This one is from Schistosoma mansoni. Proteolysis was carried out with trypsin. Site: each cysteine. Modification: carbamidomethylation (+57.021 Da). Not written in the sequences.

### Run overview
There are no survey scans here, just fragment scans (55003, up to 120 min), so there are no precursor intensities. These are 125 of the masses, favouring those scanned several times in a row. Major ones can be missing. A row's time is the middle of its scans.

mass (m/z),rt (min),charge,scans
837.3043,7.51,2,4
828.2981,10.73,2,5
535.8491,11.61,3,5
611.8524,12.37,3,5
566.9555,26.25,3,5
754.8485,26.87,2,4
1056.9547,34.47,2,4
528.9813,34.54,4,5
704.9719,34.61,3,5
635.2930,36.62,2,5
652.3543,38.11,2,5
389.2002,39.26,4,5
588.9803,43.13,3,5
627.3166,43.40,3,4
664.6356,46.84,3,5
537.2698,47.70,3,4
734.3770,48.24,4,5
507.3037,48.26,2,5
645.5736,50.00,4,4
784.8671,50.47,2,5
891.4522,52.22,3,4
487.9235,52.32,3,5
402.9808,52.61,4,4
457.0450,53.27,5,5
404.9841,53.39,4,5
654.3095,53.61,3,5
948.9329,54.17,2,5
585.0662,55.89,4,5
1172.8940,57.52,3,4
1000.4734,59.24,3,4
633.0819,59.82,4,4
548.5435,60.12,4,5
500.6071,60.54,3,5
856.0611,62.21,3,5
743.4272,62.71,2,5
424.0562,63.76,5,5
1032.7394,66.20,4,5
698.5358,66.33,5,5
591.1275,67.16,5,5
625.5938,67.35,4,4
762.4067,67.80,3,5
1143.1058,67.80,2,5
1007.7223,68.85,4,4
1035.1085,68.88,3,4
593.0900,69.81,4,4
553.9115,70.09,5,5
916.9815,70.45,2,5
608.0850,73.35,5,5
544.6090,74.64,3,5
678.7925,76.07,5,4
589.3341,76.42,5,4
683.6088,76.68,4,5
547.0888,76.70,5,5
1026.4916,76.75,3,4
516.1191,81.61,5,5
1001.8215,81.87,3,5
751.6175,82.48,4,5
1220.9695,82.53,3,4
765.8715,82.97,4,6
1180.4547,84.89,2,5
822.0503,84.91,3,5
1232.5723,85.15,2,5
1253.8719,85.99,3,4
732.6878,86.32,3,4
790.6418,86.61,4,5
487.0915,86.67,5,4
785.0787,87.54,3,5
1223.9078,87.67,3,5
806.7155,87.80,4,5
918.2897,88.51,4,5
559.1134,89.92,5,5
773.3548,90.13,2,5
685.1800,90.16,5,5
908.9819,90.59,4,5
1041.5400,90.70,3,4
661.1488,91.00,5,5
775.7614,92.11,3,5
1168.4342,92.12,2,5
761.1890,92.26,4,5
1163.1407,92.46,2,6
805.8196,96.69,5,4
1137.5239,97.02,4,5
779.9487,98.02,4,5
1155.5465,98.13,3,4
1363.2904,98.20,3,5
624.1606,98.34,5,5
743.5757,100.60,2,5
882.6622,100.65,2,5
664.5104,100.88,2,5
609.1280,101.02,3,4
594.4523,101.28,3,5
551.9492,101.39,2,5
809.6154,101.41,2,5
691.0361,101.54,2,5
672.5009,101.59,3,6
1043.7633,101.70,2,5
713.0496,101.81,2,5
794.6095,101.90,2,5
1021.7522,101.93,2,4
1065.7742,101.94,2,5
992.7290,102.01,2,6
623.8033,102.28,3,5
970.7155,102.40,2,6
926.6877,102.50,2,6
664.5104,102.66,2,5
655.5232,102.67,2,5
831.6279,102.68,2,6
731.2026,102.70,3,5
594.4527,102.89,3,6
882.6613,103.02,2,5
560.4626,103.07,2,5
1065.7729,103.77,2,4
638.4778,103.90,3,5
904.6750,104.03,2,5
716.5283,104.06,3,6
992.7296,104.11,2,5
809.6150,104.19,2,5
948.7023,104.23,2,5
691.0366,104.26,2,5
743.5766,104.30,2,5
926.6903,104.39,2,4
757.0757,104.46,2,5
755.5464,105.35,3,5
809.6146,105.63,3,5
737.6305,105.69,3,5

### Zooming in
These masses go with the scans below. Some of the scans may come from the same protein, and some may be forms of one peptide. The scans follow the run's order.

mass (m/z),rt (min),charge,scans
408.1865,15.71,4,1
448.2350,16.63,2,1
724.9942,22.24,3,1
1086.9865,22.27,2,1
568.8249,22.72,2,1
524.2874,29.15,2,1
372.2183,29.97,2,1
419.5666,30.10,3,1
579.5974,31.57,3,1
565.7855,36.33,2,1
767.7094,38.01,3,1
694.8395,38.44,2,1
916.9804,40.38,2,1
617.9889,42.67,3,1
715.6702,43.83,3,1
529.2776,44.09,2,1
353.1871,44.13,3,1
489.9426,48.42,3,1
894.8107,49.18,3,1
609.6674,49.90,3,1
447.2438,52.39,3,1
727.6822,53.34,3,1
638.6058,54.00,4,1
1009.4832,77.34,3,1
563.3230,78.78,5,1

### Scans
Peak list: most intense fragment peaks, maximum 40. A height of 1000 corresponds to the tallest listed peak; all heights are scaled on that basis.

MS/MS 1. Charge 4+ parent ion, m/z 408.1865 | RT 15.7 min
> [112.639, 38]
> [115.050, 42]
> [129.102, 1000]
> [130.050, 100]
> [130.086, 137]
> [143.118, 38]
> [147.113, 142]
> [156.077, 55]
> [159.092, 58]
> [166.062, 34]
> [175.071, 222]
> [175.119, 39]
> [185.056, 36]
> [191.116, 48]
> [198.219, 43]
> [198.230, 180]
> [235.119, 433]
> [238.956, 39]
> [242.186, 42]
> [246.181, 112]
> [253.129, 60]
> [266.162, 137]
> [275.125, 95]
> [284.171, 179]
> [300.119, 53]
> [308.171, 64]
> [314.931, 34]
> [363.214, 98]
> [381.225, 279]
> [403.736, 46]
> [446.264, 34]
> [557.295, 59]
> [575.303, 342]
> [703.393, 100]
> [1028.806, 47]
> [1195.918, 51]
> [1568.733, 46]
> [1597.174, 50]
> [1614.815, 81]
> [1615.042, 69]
Interpretation: unknown

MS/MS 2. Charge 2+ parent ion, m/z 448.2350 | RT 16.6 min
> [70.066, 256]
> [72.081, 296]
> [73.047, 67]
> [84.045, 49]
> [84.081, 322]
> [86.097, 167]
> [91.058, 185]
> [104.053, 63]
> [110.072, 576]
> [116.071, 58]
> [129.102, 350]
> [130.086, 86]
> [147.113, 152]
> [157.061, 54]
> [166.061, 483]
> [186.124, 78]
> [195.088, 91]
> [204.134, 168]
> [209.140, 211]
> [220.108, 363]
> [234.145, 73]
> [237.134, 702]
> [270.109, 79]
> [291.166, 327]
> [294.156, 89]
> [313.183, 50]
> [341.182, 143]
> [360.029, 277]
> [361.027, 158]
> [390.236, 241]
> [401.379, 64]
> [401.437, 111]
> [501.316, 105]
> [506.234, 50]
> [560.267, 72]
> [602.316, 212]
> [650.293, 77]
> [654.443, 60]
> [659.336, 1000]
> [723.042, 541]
Interpretation: VHGPDVSGK
Probability correct: 0.99
Competing matches: n/a
Protein: Neuroblast differentiation-associated protein AHNAK (A0A913KUR9)
Identified fragments:
imm P: 70.066
imm V: 72.081
imm K-17: 84.081
imm H: 110.072
y1-18: 129.102
y1-17: 130.086
y1: 147.113
y2-18: 186.124
internal HG: 195.088
y2: 204.134
a2: 209.140
b2: 237.134
internal GPD: 270.109
y3: 291.166
b3: 294.156
y4: 390.236
b5: 506.234
y6: 602.316
y7: 659.336

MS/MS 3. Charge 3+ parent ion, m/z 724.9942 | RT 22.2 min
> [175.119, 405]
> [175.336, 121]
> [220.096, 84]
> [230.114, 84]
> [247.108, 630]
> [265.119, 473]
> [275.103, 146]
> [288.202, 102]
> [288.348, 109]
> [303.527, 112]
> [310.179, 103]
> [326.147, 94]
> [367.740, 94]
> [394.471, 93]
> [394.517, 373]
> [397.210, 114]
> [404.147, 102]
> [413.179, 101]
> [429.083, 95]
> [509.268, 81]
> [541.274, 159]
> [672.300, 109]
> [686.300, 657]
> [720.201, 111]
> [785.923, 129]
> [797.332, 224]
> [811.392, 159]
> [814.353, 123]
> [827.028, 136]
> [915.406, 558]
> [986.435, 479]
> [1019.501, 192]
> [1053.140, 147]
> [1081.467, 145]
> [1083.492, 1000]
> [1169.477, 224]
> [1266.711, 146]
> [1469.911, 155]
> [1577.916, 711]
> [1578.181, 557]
Interpretation: EYEQKPNNSPATQSSDSYK
Probability correct: 0.90
Competing matches: n/a
Protein: Putative bcl2-associated athanogene (A0A3Q0KBW1)
Identified fragments:
internal TQ: 230.114
a2: 265.119
b2-18: 275.103
y2: 310.179
internal PNN: 326.147
y3: 397.210
b3-18: 404.147
internal PNNS: 413.179
y6: 686.300
y7-17: 797.332
y7: 814.353
y8: 915.406
y9: 986.435
y10: 1083.492

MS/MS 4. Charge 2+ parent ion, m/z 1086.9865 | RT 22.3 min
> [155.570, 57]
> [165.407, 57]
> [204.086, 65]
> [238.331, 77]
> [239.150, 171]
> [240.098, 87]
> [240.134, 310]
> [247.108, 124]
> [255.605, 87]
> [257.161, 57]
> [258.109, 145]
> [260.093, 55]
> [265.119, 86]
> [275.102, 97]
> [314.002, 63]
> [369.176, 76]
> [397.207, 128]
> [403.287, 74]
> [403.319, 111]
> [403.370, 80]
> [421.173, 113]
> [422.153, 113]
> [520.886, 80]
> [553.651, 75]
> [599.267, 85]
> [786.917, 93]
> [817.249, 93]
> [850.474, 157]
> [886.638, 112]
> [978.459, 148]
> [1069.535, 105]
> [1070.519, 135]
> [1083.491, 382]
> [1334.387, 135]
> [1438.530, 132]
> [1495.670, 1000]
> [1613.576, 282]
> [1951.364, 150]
Interpretation: EYEQKPNNSPATQSSDSYK
Probability correct: 0.90
Competing matches: n/a
Protein: Putative bcl2-associated athanogene (A0A3Q0KBW1)
Identified fragments:
a2: 265.119
b2-18: 275.102
y3: 397.207
internal YEQ: 421.173
b3: 422.153
y5: 599.267
y10: 1083.491
y14: 1495.670

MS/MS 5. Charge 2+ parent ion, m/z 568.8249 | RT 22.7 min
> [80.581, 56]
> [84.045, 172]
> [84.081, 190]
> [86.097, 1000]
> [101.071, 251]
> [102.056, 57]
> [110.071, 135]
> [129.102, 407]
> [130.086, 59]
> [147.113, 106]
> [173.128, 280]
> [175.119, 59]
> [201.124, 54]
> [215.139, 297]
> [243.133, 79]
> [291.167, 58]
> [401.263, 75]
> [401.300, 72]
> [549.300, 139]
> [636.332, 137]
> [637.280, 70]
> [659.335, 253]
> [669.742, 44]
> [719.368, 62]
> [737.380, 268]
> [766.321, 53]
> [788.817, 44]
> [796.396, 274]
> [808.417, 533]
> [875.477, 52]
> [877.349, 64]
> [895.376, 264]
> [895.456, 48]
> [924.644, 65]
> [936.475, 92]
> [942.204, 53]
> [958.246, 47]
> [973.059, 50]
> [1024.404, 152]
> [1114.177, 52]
Against scan 2, the neutral mass is about 241.18 Da heavier. Shared peaks include scan 2's y1, y3 and y7.
Interpretation: LKVHGPDVSGK
Probability correct: 0.99
Competing matches: n/a
Protein: Neuroblast differentiation-associated protein AHNAK (A0A913KUR9)
Identified fragments:
imm K-17: 84.081
imm L/I: 86.097
imm H: 110.071
y1-18: 129.102
y1-17: 130.086
y1: 147.113
y3: 291.167
y7: 659.335
y8: 796.396
y9: 895.456

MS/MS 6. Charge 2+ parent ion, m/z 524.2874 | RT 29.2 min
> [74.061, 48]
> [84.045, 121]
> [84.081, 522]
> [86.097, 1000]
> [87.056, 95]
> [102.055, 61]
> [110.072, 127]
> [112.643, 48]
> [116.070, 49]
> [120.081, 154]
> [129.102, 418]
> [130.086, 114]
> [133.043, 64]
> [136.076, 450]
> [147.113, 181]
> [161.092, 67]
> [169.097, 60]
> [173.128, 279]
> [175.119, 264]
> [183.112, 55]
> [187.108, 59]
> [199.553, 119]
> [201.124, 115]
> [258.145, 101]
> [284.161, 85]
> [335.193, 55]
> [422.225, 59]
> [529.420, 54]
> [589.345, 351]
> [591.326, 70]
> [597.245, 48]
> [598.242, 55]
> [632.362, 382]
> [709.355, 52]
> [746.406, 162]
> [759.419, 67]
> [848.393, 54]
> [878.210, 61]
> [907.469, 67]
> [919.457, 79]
Interpretation: STINPISSTK
Probability correct: 0.90
Competing matches: n/a
Protein: Coiled-coil domain-containing protein 102A (G4VNI6)
Identified fragments:
imm T: 74.061
imm K-17: 84.081
imm L/I: 86.097
imm N: 87.056
y1-18: 129.102
y1-17: 130.086
y1: 147.113
a2: 161.092
b3-18: 284.161
y3: 335.193
y4: 422.225
y6: 632.362
y7: 746.406

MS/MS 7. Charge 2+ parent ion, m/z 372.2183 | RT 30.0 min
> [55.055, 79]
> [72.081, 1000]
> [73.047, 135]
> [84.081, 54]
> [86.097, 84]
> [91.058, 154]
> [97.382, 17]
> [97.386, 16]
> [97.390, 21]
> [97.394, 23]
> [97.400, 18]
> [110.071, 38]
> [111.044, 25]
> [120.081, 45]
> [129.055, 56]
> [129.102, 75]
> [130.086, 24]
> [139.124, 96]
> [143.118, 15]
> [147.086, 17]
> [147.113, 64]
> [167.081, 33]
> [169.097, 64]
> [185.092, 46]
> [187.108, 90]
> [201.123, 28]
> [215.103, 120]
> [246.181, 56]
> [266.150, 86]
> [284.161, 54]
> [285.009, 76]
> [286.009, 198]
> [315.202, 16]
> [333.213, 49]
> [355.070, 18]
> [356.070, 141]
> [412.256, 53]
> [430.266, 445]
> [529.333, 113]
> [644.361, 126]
Interpretation: VDVPSVK
Probability correct: 0.99
Competing matches: n/a
Protein: Neuroblast differentiation-associated protein AHNAK (A0A913KUR9)
Identified fragments:
imm V: 72.081
imm K-17: 84.081
y1-18: 129.102
y1-17: 130.086
y1: 147.113
internal PS-18: 167.081
internal PS: 185.092
a2: 187.108
b2: 215.103
y2: 246.181
internal VPS-18: 266.150
internal VPS: 284.161
y3-18: 315.202
y3: 333.213
y4-18: 412.256
y4: 430.266
y5: 529.333
y6: 644.361

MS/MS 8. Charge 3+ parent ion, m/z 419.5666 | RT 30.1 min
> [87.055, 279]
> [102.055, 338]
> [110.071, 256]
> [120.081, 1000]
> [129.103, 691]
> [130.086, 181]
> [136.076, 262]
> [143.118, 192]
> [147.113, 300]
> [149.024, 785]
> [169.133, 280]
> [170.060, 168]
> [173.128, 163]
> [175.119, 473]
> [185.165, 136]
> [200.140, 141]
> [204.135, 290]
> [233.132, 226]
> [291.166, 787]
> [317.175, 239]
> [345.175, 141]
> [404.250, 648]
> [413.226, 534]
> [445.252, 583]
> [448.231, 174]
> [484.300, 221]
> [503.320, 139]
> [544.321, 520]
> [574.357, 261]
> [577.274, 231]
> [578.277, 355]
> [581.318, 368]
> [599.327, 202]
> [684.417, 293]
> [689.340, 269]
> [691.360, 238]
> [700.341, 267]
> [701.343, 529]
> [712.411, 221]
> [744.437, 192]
Interpretation: NDKPVEAVISGK
Probability correct: 0.99
Competing matches: n/a
Protein: Neuroblast differentiation-associated protein AHNAK (A0A913KUR9)
Identified fragments:
a1: 87.055
imm E: 102.055
y1-18: 129.103
y1-17: 130.086
y1: 147.113
y2: 204.135
y3: 291.166
y4: 404.250
y5: 503.320
y6: 574.357

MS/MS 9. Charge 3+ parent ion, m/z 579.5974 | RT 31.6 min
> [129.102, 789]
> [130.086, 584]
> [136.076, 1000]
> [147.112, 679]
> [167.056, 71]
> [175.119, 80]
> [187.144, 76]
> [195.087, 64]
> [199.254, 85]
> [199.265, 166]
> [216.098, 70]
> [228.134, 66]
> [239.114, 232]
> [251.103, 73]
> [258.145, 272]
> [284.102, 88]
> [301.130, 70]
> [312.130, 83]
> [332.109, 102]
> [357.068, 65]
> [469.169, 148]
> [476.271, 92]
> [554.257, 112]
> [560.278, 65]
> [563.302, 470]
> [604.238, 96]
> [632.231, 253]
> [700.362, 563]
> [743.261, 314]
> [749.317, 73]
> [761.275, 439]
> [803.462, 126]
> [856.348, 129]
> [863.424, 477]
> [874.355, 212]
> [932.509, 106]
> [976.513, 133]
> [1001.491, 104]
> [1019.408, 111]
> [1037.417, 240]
Interpretation: HTDDYEIYHSSIEK
Probability correct: 0.99
Competing matches: n/a
Protein: Neuroblast differentiation-associated protein AHNAK (A0A913KUR9)
Identified fragments:
y1-18: 129.102
y1-17: 130.086
imm Y: 136.076
y1: 147.112
b2: 239.114
y2-18: 258.145
internal YH: 301.130
internal HSS: 312.130
internal TDD: 332.109
b4: 469.169
y4: 476.271
y5: 563.302
a5: 604.238
b5: 632.231
y6: 700.362
b6-18: 743.261
b6: 761.275
b7-18: 856.348
y7: 863.424
b7: 874.355
y8: 976.513
b8-18: 1019.408
b8: 1037.417

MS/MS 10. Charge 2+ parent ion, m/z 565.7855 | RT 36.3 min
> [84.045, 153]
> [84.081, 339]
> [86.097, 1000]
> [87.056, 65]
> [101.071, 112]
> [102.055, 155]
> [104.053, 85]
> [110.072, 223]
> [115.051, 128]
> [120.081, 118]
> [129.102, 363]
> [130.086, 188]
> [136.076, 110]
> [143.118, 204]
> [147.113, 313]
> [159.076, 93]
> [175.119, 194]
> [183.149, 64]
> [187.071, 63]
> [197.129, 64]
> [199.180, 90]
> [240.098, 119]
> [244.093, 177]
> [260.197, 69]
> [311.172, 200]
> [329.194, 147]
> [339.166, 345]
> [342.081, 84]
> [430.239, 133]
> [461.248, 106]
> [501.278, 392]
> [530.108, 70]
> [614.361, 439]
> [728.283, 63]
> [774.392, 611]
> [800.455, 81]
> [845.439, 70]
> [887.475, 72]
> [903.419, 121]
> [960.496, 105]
Interpretation: GGEICIATPGR
Probability correct: 0.99
Competing matches: n/a
Protein: RNA helicase (A0A3Q0KCI5)
Identified fragments:
imm E-18: 84.045
imm L/I: 86.097
a2: 87.056
imm E: 102.055
b2: 115.051
internal GE-28: 159.076
y1: 175.119
internal GE: 187.071
b3: 244.093
y3: 329.194
b4-18: 339.166
y4: 430.239
y5: 501.278
y6: 614.361
y7: 774.392
y8: 887.475

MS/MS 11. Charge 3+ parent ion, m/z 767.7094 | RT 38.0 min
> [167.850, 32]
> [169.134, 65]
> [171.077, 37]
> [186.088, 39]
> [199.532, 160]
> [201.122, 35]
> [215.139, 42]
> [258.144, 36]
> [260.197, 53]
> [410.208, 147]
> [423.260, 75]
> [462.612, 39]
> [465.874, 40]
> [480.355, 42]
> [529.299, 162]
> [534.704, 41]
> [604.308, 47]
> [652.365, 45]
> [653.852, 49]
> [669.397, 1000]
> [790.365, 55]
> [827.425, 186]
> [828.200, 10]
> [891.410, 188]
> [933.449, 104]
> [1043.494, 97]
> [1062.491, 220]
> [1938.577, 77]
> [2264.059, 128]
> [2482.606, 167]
Interpretation: RQYNLSGNEPVTDPSNPGDIK
Probability correct: 0.90
Competing matches: n/a
Protein: Putative bcl2-associated athanogene (A0A3Q0KBW1)
Identified fragments:
internal LSG: 258.144
y2: 260.197
b7^2+: 410.208
y5: 529.299
y8: 827.425
b8: 933.449
y10: 1043.494
b9: 1062.491

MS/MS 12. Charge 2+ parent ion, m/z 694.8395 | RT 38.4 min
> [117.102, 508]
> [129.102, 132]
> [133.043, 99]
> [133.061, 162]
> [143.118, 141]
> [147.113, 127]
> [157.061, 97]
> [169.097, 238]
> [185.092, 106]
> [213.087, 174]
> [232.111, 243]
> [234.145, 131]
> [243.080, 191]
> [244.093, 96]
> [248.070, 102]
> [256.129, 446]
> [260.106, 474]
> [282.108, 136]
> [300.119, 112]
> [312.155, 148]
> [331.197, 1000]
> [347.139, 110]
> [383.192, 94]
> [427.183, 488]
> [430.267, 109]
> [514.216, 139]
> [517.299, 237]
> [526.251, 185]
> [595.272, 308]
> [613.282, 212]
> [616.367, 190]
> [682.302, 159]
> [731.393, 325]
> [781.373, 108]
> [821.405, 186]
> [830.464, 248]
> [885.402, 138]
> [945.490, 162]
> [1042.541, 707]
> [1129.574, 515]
Interpretation: VCSPDVDVSVPSK
Probability correct: 0.99
Competing matches: n/a
Protein: Neuroblast differentiation-associated protein AHNAK (A0A913KUR9)
Identified fragments:
y1-18: 129.102
imm C(cam): 133.043
y1: 147.113
internal SP: 185.092
internal PD: 213.087
a2: 232.111
y2: 234.145
internal CS: 248.070
b2: 260.106
internal SPD-18: 282.108
internal SPD: 300.119
internal PDV: 312.155
y3: 331.197
b3: 347.139
internal PDVD: 427.183
y4: 430.267
y5: 517.299
internal PDVDV: 526.251
internal PDVDVS: 613.282
y6: 616.367
y7: 731.393
y8: 830.464
y9: 945.490
y10: 1042.541
y11: 1129.574

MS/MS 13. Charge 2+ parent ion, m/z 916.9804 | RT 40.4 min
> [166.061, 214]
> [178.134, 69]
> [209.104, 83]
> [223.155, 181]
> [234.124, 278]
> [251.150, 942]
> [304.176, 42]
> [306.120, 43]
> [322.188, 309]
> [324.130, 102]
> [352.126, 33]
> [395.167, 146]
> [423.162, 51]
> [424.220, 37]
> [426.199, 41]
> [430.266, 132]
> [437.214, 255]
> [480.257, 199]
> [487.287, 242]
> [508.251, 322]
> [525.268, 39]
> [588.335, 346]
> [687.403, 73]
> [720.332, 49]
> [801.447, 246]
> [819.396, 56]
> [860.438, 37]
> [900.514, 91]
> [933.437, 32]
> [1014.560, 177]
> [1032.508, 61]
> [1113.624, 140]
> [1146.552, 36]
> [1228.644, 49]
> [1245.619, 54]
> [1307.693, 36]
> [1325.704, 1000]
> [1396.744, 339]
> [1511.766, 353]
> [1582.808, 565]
Interpretation: LHADAPDVNVNVTGPSVK
Probability correct: 0.99
Competing matches: n/a
Protein: Neuroblast differentiation-associated protein AHNAK (A0A913KUR9)
Identified fragments:
internal HA: 209.104
a2: 223.155
b2: 251.150
b3-18: 304.176
b3: 322.188
internal HAD: 324.130
internal HADA: 395.167
internal PDVN: 426.199
y4: 430.266
b4: 437.214
a5: 480.257
y5: 487.287
b5: 508.251
internal PDVNV: 525.268
y6: 588.335
y7: 687.403
b7: 720.332
y8: 801.447
b8: 819.396
y17^2+: 860.438
y9: 900.514
b9: 933.437
y10: 1014.560
b10: 1032.508
y11: 1113.624
b11: 1146.552
y12: 1228.644
b12: 1245.619
y13-18: 1307.693
y13: 1325.704
y14: 1396.744
y15: 1511.766
y16: 1582.808

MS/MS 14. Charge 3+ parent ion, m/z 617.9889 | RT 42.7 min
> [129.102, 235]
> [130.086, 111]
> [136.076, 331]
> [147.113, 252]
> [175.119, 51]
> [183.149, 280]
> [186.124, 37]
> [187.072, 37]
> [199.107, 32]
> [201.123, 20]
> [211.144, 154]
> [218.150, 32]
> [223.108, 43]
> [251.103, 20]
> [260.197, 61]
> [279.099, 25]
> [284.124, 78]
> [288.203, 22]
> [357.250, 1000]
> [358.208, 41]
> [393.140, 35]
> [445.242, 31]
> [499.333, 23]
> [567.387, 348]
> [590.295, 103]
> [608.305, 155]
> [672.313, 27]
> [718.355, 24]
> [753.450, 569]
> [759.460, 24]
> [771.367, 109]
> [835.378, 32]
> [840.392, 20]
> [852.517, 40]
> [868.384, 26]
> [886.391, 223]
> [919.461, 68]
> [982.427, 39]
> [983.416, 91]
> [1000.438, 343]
Interpretation: KTQSYYDNVGEPIPIK
Probability correct: 0.99
Competing matches: n/a
Protein: Putative bcl2-associated athanogene (A0A3Q0KBW1)
Identified fragments:
y1-18: 129.102
y1-17: 130.086
imm Y: 136.076
y1: 147.113
internal PI-28: 183.149
internal GE: 187.072
internal PI: 211.144
internal SY-28: 223.108
internal SY: 251.103
y2: 260.197
internal YD: 279.099
internal GEP: 284.124
y3: 357.250
b3: 358.208
internal YDN: 393.140
b4: 445.242
y5: 567.387
b5-18: 590.295
b5: 608.305
y7: 753.450
b6: 771.367
y8: 852.517
b7-18: 868.384
b7: 886.391
b8-18: 982.427
b8-17: 983.416
b8: 1000.438

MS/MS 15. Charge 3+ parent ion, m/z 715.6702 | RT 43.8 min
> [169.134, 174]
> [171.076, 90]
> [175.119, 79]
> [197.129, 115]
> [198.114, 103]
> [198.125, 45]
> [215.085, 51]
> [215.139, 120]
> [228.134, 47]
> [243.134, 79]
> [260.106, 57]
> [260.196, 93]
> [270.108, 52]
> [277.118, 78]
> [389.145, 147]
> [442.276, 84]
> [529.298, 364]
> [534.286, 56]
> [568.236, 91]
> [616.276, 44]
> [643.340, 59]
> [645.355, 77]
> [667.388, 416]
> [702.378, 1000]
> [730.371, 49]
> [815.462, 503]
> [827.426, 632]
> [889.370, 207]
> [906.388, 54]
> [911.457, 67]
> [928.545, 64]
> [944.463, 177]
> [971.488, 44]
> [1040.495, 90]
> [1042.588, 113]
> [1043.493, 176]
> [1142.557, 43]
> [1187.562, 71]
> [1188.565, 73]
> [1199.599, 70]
Relative to scan 11, this peptide measures about 156.12 Da lighter. The peaks in common include scan 11's y2, y5, y8 and y10. Moved by the same mass: that scan's b9 to 906.388 (b8 here).
Interpretation: QYNLSGNEPVTDPSNPGDIK
Probability correct: 0.90
Competing matches: n/a
Protein: Putative bcl2-associated athanogene (A0A3Q0KBW1)
Identified fragments:
y2: 260.196
internal PGD: 270.108
b3-17: 389.145
y5: 529.298
internal PSNPGD: 568.236
y6: 643.340
y7: 730.371
y8: 827.426
b8-17: 889.370
b8: 906.388
y10: 1043.493
y11: 1142.557

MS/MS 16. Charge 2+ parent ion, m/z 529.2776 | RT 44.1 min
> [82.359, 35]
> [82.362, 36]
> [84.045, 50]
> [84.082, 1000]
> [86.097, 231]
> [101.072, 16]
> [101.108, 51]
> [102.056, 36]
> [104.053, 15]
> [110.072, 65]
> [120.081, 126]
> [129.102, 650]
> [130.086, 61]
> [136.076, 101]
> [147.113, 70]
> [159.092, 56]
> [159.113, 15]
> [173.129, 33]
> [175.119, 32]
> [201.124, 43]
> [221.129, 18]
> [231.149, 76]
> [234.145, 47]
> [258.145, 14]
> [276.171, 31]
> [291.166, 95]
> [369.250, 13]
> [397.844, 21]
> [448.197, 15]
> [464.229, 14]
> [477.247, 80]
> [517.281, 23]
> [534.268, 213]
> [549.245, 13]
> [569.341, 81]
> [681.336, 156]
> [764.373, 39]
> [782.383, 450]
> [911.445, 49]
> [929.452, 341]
Interpretation: KFTFGWGSK
Probability correct: 0.99
Competing matches: n/a
Protein: Neuroblast differentiation-associated protein AHNAK (A0A913KUR9)
Identified fragments:
imm K-17: 84.082
a1: 101.108
imm F: 120.081
y1-18: 129.102
y1-17: 130.086
y1: 147.113
imm W: 159.092
y2: 234.145
b2: 276.171
y3: 291.166
internal FGWG: 448.197
y4: 477.247
y5: 534.268
y6: 681.336
y7-18: 764.373
y7: 782.383
b8: 911.445
y8: 929.452

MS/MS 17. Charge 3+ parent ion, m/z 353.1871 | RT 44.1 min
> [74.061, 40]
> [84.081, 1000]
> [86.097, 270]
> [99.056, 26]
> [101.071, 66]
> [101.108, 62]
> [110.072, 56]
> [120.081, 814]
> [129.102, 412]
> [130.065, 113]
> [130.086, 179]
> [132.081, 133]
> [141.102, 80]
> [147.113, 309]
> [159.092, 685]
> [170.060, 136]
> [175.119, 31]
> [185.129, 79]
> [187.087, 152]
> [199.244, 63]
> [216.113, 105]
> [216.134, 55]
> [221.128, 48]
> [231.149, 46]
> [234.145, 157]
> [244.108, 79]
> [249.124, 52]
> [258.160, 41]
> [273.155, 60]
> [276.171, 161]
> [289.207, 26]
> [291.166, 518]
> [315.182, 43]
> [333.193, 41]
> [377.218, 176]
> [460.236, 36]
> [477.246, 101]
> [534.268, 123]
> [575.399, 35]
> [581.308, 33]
The same neutral mass as scan 16, at another charge and at about the same time. Recurring here: that scan's b2, y1, y2, y3, y4 and y5.
Interpretation: KFTFGWGSK
Probability correct: 0.99
Competing matches: n/a
Protein: Neuroblast differentiation-associated protein AHNAK (A0A913KUR9)
Identified fragments:
y1^2+: 74.061
imm K-17: 84.081
a1: 101.108
imm F: 120.081
y1-18: 129.102
y1-17: 130.086
y1: 147.113
imm W: 159.092
internal GW-28: 216.113
y2-18: 216.134
internal FT-28: 221.128
y2: 234.145
internal GW: 244.108
internal FT: 249.124
b2-18: 258.160
y3-18: 273.155
b2: 276.171
y3: 291.166
b3: 377.218
y4: 477.246
y5: 534.268
b5: 581.308

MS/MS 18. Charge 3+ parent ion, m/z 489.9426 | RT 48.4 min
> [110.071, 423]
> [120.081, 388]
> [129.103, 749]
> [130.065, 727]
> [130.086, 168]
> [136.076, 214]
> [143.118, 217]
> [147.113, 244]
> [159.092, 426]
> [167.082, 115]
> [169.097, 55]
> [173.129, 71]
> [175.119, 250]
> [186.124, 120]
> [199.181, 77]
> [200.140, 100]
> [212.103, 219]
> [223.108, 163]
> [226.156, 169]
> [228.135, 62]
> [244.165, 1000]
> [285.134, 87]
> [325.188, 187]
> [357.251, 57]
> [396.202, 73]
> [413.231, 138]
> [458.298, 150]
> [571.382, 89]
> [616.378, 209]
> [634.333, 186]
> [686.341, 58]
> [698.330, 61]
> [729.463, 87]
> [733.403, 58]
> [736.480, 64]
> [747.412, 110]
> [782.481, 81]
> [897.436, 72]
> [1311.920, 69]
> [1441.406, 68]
Interpretation: KFHWSPNITLPK
Probability correct: 0.99
Competing matches: n/a
Protein: Neuroblast differentiation-associated protein AHNAK (A0A913KUR9)
Identified fragments:
imm H: 110.071
imm F: 120.081
y1-18: 129.103
y1-17: 130.086
y1: 147.113
imm W: 159.092
internal NI-28: 200.140
internal PN: 212.103
y2-18: 226.156
internal NI: 228.135
y2: 244.165
internal FH: 285.134
internal PNI: 325.188
y3: 357.251
b3-17: 396.202
b3: 413.231
y4: 458.298
y5: 571.382
b5: 686.341
y7: 782.481
b7: 897.436

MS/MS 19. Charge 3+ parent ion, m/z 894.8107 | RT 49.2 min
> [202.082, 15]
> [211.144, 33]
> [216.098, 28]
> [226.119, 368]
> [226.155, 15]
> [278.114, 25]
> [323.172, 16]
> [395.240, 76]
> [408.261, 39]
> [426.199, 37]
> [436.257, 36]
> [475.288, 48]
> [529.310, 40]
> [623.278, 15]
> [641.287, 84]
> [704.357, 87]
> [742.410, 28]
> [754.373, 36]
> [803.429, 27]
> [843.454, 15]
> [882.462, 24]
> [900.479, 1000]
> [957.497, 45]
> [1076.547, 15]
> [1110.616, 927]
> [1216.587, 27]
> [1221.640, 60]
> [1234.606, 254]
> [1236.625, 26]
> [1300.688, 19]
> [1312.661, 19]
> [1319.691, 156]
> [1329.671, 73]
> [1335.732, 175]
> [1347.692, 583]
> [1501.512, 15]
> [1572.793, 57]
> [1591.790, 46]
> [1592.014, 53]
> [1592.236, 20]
Interpretation: KPTLSSQTNYGGLPQPIPVNDSQIK
Probability correct: 0.90
Competing matches: n/a
Protein: RNA helicase (A0A3Q0KCI5)
Identified fragments:
internal LP: 211.144
internal SQ: 216.098
internal PQ: 226.119
b2: 226.155
internal NY: 278.114
internal PQP: 323.172
internal PVND: 426.199
internal LPQP: 436.257
y4: 475.288
internal PVNDSQ: 641.287
y6: 704.357
b7: 742.410
y7: 803.429
b8: 843.454
y8-18: 882.462
y8: 900.479
b9: 957.497
y10: 1110.616
b12-18: 1216.587
y11-17: 1221.640
b12: 1234.606
a13: 1319.691
b13-18: 1329.671
y12: 1335.732
b13: 1347.692
b15: 1572.793

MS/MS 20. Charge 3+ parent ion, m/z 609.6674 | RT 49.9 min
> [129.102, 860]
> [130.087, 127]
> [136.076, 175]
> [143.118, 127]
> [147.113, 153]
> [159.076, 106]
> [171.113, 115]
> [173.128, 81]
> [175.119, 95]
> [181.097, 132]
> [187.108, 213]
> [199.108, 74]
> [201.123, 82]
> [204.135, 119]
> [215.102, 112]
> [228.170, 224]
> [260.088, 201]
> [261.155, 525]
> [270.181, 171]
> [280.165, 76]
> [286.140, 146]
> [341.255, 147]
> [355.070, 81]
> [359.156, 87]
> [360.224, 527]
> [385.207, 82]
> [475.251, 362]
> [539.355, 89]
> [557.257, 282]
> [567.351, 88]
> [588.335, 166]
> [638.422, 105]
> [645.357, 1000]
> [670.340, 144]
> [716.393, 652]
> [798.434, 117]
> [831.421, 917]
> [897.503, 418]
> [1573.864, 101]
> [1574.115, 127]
Interpretation: VKLPTVSGDVDAGLDVGGK
Probability correct: 0.99
Competing matches: n/a
Protein: Neuroblast differentiation-associated protein AHNAK (A0A913KUR9)
Identified fragments:
y1-18: 129.102
y1-17: 130.087
internal GL-28: 143.118
y1: 147.113
internal GL: 171.113
internal TV-28: 173.128
internal PT-18: 181.097
y2-17: 187.108
internal PT: 199.108
internal TV: 201.123
y2: 204.135
internal DV: 215.102
b2: 228.170
internal SGD: 260.088
y3: 261.155
b5^2+: 270.181
internal VDA: 286.140
b3: 341.255
internal VSGD: 359.156
y4: 360.224
internal PTVS: 385.207
y5: 475.251
b5: 539.355
internal PTVSGD: 557.257
y6: 588.335
b6: 638.422
y7: 645.357
y8: 716.393
y9: 831.421
b9: 897.503

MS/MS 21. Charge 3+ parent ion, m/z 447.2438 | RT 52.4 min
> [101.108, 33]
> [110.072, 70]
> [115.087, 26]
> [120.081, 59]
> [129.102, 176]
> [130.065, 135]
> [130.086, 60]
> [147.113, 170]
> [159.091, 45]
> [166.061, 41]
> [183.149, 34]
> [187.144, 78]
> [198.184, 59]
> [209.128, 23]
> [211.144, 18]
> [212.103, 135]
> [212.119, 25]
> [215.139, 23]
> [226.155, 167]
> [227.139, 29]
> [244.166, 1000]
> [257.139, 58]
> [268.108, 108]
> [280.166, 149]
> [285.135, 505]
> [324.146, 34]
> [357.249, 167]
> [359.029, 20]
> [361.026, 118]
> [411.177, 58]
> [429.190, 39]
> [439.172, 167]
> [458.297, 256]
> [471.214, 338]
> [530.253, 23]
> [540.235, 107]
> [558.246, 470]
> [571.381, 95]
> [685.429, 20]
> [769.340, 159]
Against scan 18, this peptide measures about 128.10 Da lighter. The peaks in common include that scan's y1, y2, y3, y4 and y5. Shifted by that mass: scan 18's b3 to 285.135 (b2 here), b5 to 558.246 (b4 here), b7 to 769.340 (b6 here).
Interpretation: FHWSPNITLPK
Probability correct: 0.99
Competing matches: n/a
Protein: Neuroblast differentiation-associated protein AHNAK (A0A913KUR9)
Identified fragments:
imm K: 101.108
imm H: 110.072
imm F: 120.081
y1-18: 129.102
y1-17: 130.086
y1: 147.113
imm W: 159.091
internal LP-28: 183.149
internal IT-28: 187.144
internal LP: 211.144
internal PN: 212.103
internal IT: 215.139
y2-18: 226.155
y2-17: 227.139
y2: 244.166
a2: 257.139
b2: 285.135
internal HW: 324.146
y3: 357.249
internal HWS: 411.177
y4: 458.297
b3: 471.214
a4: 530.253
b4-18: 540.235
b4: 558.246
y5: 571.381
y6: 685.429
b6: 769.340

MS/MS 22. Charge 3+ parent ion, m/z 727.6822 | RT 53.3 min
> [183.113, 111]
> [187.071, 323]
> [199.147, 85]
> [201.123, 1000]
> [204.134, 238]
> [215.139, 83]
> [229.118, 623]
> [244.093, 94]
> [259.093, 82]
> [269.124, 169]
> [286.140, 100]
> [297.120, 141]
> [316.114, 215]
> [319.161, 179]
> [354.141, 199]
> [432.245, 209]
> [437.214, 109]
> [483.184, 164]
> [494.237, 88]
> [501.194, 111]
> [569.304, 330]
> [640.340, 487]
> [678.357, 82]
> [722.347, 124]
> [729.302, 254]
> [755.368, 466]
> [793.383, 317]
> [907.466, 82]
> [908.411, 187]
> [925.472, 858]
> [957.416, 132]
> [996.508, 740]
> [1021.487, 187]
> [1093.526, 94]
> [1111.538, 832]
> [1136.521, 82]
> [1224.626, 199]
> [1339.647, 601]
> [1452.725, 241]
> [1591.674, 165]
Interpretation: VEGGAGEEIDLDAGLDAHLDGK
Probability correct: 0.99
Competing matches: n/a
Protein: Neuroblast differentiation-associated protein AHNAK (A0A913KUR9)
Identified fragments:
internal EG: 187.071
a2: 201.123
y2: 204.134
b2: 229.118
internal EGG: 244.093
internal EE: 259.093
b3: 286.140
internal GEE: 316.114
y3: 319.161
y4: 432.245
internal LDAH: 437.214
y5: 569.304
y6: 640.340
b8: 729.302
y7: 755.368
y9-18: 907.466
y9: 925.472
b10: 957.416
y10: 996.508
y11-18: 1093.526
y11: 1111.538
y12: 1224.626
y13: 1339.647
y14: 1452.725

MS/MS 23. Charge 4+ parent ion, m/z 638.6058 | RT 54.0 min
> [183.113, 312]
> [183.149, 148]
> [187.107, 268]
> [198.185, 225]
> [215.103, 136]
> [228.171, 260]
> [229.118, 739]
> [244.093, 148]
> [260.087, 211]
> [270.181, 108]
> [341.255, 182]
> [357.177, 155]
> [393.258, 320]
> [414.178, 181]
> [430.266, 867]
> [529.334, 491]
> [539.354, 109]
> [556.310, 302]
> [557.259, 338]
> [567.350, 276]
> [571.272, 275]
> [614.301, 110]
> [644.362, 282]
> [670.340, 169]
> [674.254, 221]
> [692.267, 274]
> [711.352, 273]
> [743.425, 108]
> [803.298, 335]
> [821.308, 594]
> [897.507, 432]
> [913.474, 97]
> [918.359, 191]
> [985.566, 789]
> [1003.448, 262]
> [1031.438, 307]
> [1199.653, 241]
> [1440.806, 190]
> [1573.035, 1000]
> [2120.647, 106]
Against scan 20, the neutral mass is about 724.41 Da heavier. Recurring here: that scan's b2, b3, b5, b5^2+ and b9. Moved by the same mass: that scan's y3 to 985.566 (y10 here), y5 to 1199.653 (y12 here), y8 to 1440.806 (y15 here).
Interpretation: VKLPTVSGDVDAGLDVGGKVDVPSVK
Probability correct: 0.90
Competing matches: n/a
Protein: Neuroblast differentiation-associated protein AHNAK (A0A913KUR9)
Identified fragments:
b2: 228.171
internal DAG: 244.093
internal SGD: 260.087
b5^2+: 270.181
b3: 341.255
internal DAGL: 357.177
y4: 430.266
y5: 529.334
b5: 539.354
internal PTVSGD: 557.259
y6: 644.362
y7: 743.425
b9: 897.507
y10: 985.566
y12: 1199.653
y15: 1440.806

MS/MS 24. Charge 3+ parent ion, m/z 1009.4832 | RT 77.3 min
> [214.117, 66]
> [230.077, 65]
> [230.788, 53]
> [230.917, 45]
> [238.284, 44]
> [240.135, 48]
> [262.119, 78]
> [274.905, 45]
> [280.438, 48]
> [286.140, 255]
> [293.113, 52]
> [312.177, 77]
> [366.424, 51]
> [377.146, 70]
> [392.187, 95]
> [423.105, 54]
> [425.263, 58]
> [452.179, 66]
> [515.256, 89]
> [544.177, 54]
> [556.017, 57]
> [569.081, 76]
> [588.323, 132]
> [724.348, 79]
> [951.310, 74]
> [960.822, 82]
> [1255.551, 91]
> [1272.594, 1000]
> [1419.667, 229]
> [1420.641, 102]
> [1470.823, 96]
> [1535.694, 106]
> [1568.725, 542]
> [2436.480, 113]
Interpretation: GLDIDNIEYVVNFDFPNQTEDYIHR
Probability correct: 0.90
Competing matches: n/a
Protein: RNA helicase (A0A3Q0KCI5)
Identified fragments:
internal VN: 214.117
internal DN: 230.077
internal NF: 262.119
b3: 286.140
internal EY: 293.113
y2: 312.177
internal NFD: 377.146
y3: 425.263
y4: 588.323
b7-17: 724.348
y10: 1272.594
y11: 1419.667

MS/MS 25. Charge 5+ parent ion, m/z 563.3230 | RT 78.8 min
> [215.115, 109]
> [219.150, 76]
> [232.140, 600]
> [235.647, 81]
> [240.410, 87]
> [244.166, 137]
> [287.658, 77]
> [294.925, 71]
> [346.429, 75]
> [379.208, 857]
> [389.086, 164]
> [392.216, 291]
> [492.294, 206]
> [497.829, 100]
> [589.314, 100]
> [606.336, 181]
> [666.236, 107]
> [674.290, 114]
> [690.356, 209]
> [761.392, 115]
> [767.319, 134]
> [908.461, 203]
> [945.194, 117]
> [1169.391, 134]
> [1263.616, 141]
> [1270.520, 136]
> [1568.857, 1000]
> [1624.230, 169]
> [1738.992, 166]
Interpretation: unidentified

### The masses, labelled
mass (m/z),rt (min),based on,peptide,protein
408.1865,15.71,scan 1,not assigned,-
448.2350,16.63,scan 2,VHGPDVSGK,Neuroblast differentiation-associated protein AHNAK (A0A913KUR9)
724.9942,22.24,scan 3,EYEQKPNNSPATQSSDSYK,Putative bcl2-associated athanogene (A0A3Q0KBW1)
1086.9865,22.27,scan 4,EYEQKPNNSPATQSSDSYK,Putative bcl2-associated athanogene (A0A3Q0KBW1)
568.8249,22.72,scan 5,LKVHGPDVSGK,Neuroblast differentiation-associated protein AHNAK (A0A913KUR9)
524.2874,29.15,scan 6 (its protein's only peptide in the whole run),STINPISSTK,Coiled-coil domain-containing protein 102A (G4VNI6) (rests on one peptide)
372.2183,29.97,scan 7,VDVPSVK,Neuroblast differentiation-associated protein AHNAK (A0A913KUR9)
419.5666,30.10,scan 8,NDKPVEAVISGK,Neuroblast differentiation-associated protein AHNAK (A0A913KUR9)
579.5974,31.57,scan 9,HTDDYEIYHSSIEK,Neuroblast differentiation-associated protein AHNAK (A0A913KUR9)
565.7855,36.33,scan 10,GGEICIATPGR,RNA helicase (A0A3Q0KCI5)
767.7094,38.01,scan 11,RQYNLSGNEPVTDPSNPGDIK,Putative bcl2-associated athanogene (A0A3Q0KBW1)
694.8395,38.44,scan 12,VCSPDVDVSVPSK,Neuroblast differentiation-associated protein AHNAK (A0A913KUR9)
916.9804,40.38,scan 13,LHADAPDVNVNVTGPSVK,Neuroblast differentiation-associated protein AHNAK (A0A913KUR9)
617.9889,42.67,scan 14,KTQSYYDNVGEPIPIK,Putative bcl2-associated athanogene (A0A3Q0KBW1)
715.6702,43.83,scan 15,QYNLSGNEPVTDPSNPGDIK,Putative bcl2-associated athanogene (A0A3Q0KBW1)
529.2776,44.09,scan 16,KFTFGWGSK,Neuroblast differentiation-associated protein AHNAK (A0A913KUR9)
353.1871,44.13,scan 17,KFTFGWGSK,Neuroblast differentiation-associated protein AHNAK (A0A913KUR9)
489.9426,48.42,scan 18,KFHWSPNITLPK,Neuroblast differentiation-associated protein AHNAK (A0A913KUR9)
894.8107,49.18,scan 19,KPTLSSQTNYGGLPQPIPVNDSQIK,RNA helicase (A0A3Q0KCI5)
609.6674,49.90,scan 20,VKLPTVSGDVDAGLDVGGK,Neuroblast differentiation-associated protein AHNAK (A0A913KUR9)
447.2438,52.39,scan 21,FHWSPNITLPK,Neuroblast differentiation-associated protein AHNAK (A0A913KUR9)
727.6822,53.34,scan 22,VEGGAGEEIDLDAGLDAHLDGK,Neuroblast differentiation-associated protein AHNAK (A0A913KUR9)
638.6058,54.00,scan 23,VKLPTVSGDVDAGLDVGGKVDVPSVK,Neuroblast differentiation-associated protein AHNAK (A0A913KUR9)
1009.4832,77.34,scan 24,GLDIDNIEYVVNFDFPNQTEDYIHR,RNA helicase (A0A3Q0KCI5)
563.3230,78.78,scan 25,not assigned,-

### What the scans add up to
- Scans 2, 5, 7, 8, 9, 12, 13, 16, 17, 18, 20, 21, 22 and 23: 13 peptides of Neuroblast differentiation-associated protein AHNAK (A0A913KUR9). These scans cover residues 111-124, 343-354, 426-438, 440-448, 455-480, 493-533 and 671-692 of its 1408 residues.
- Scans 3, 4, 11, 14 and 15: 4 peptides of Putative bcl2-associated athanogene (A0A3Q0KBW1). These scans cover residues 64-84, 95-110 and 128-146 of its 308 residues.
- Scans 10, 19 and 24: 3 peptides of RNA helicase (A0A3Q0KCI5). These scans cover residues 212-222, 396-420 and 559-583 of its 766 residues.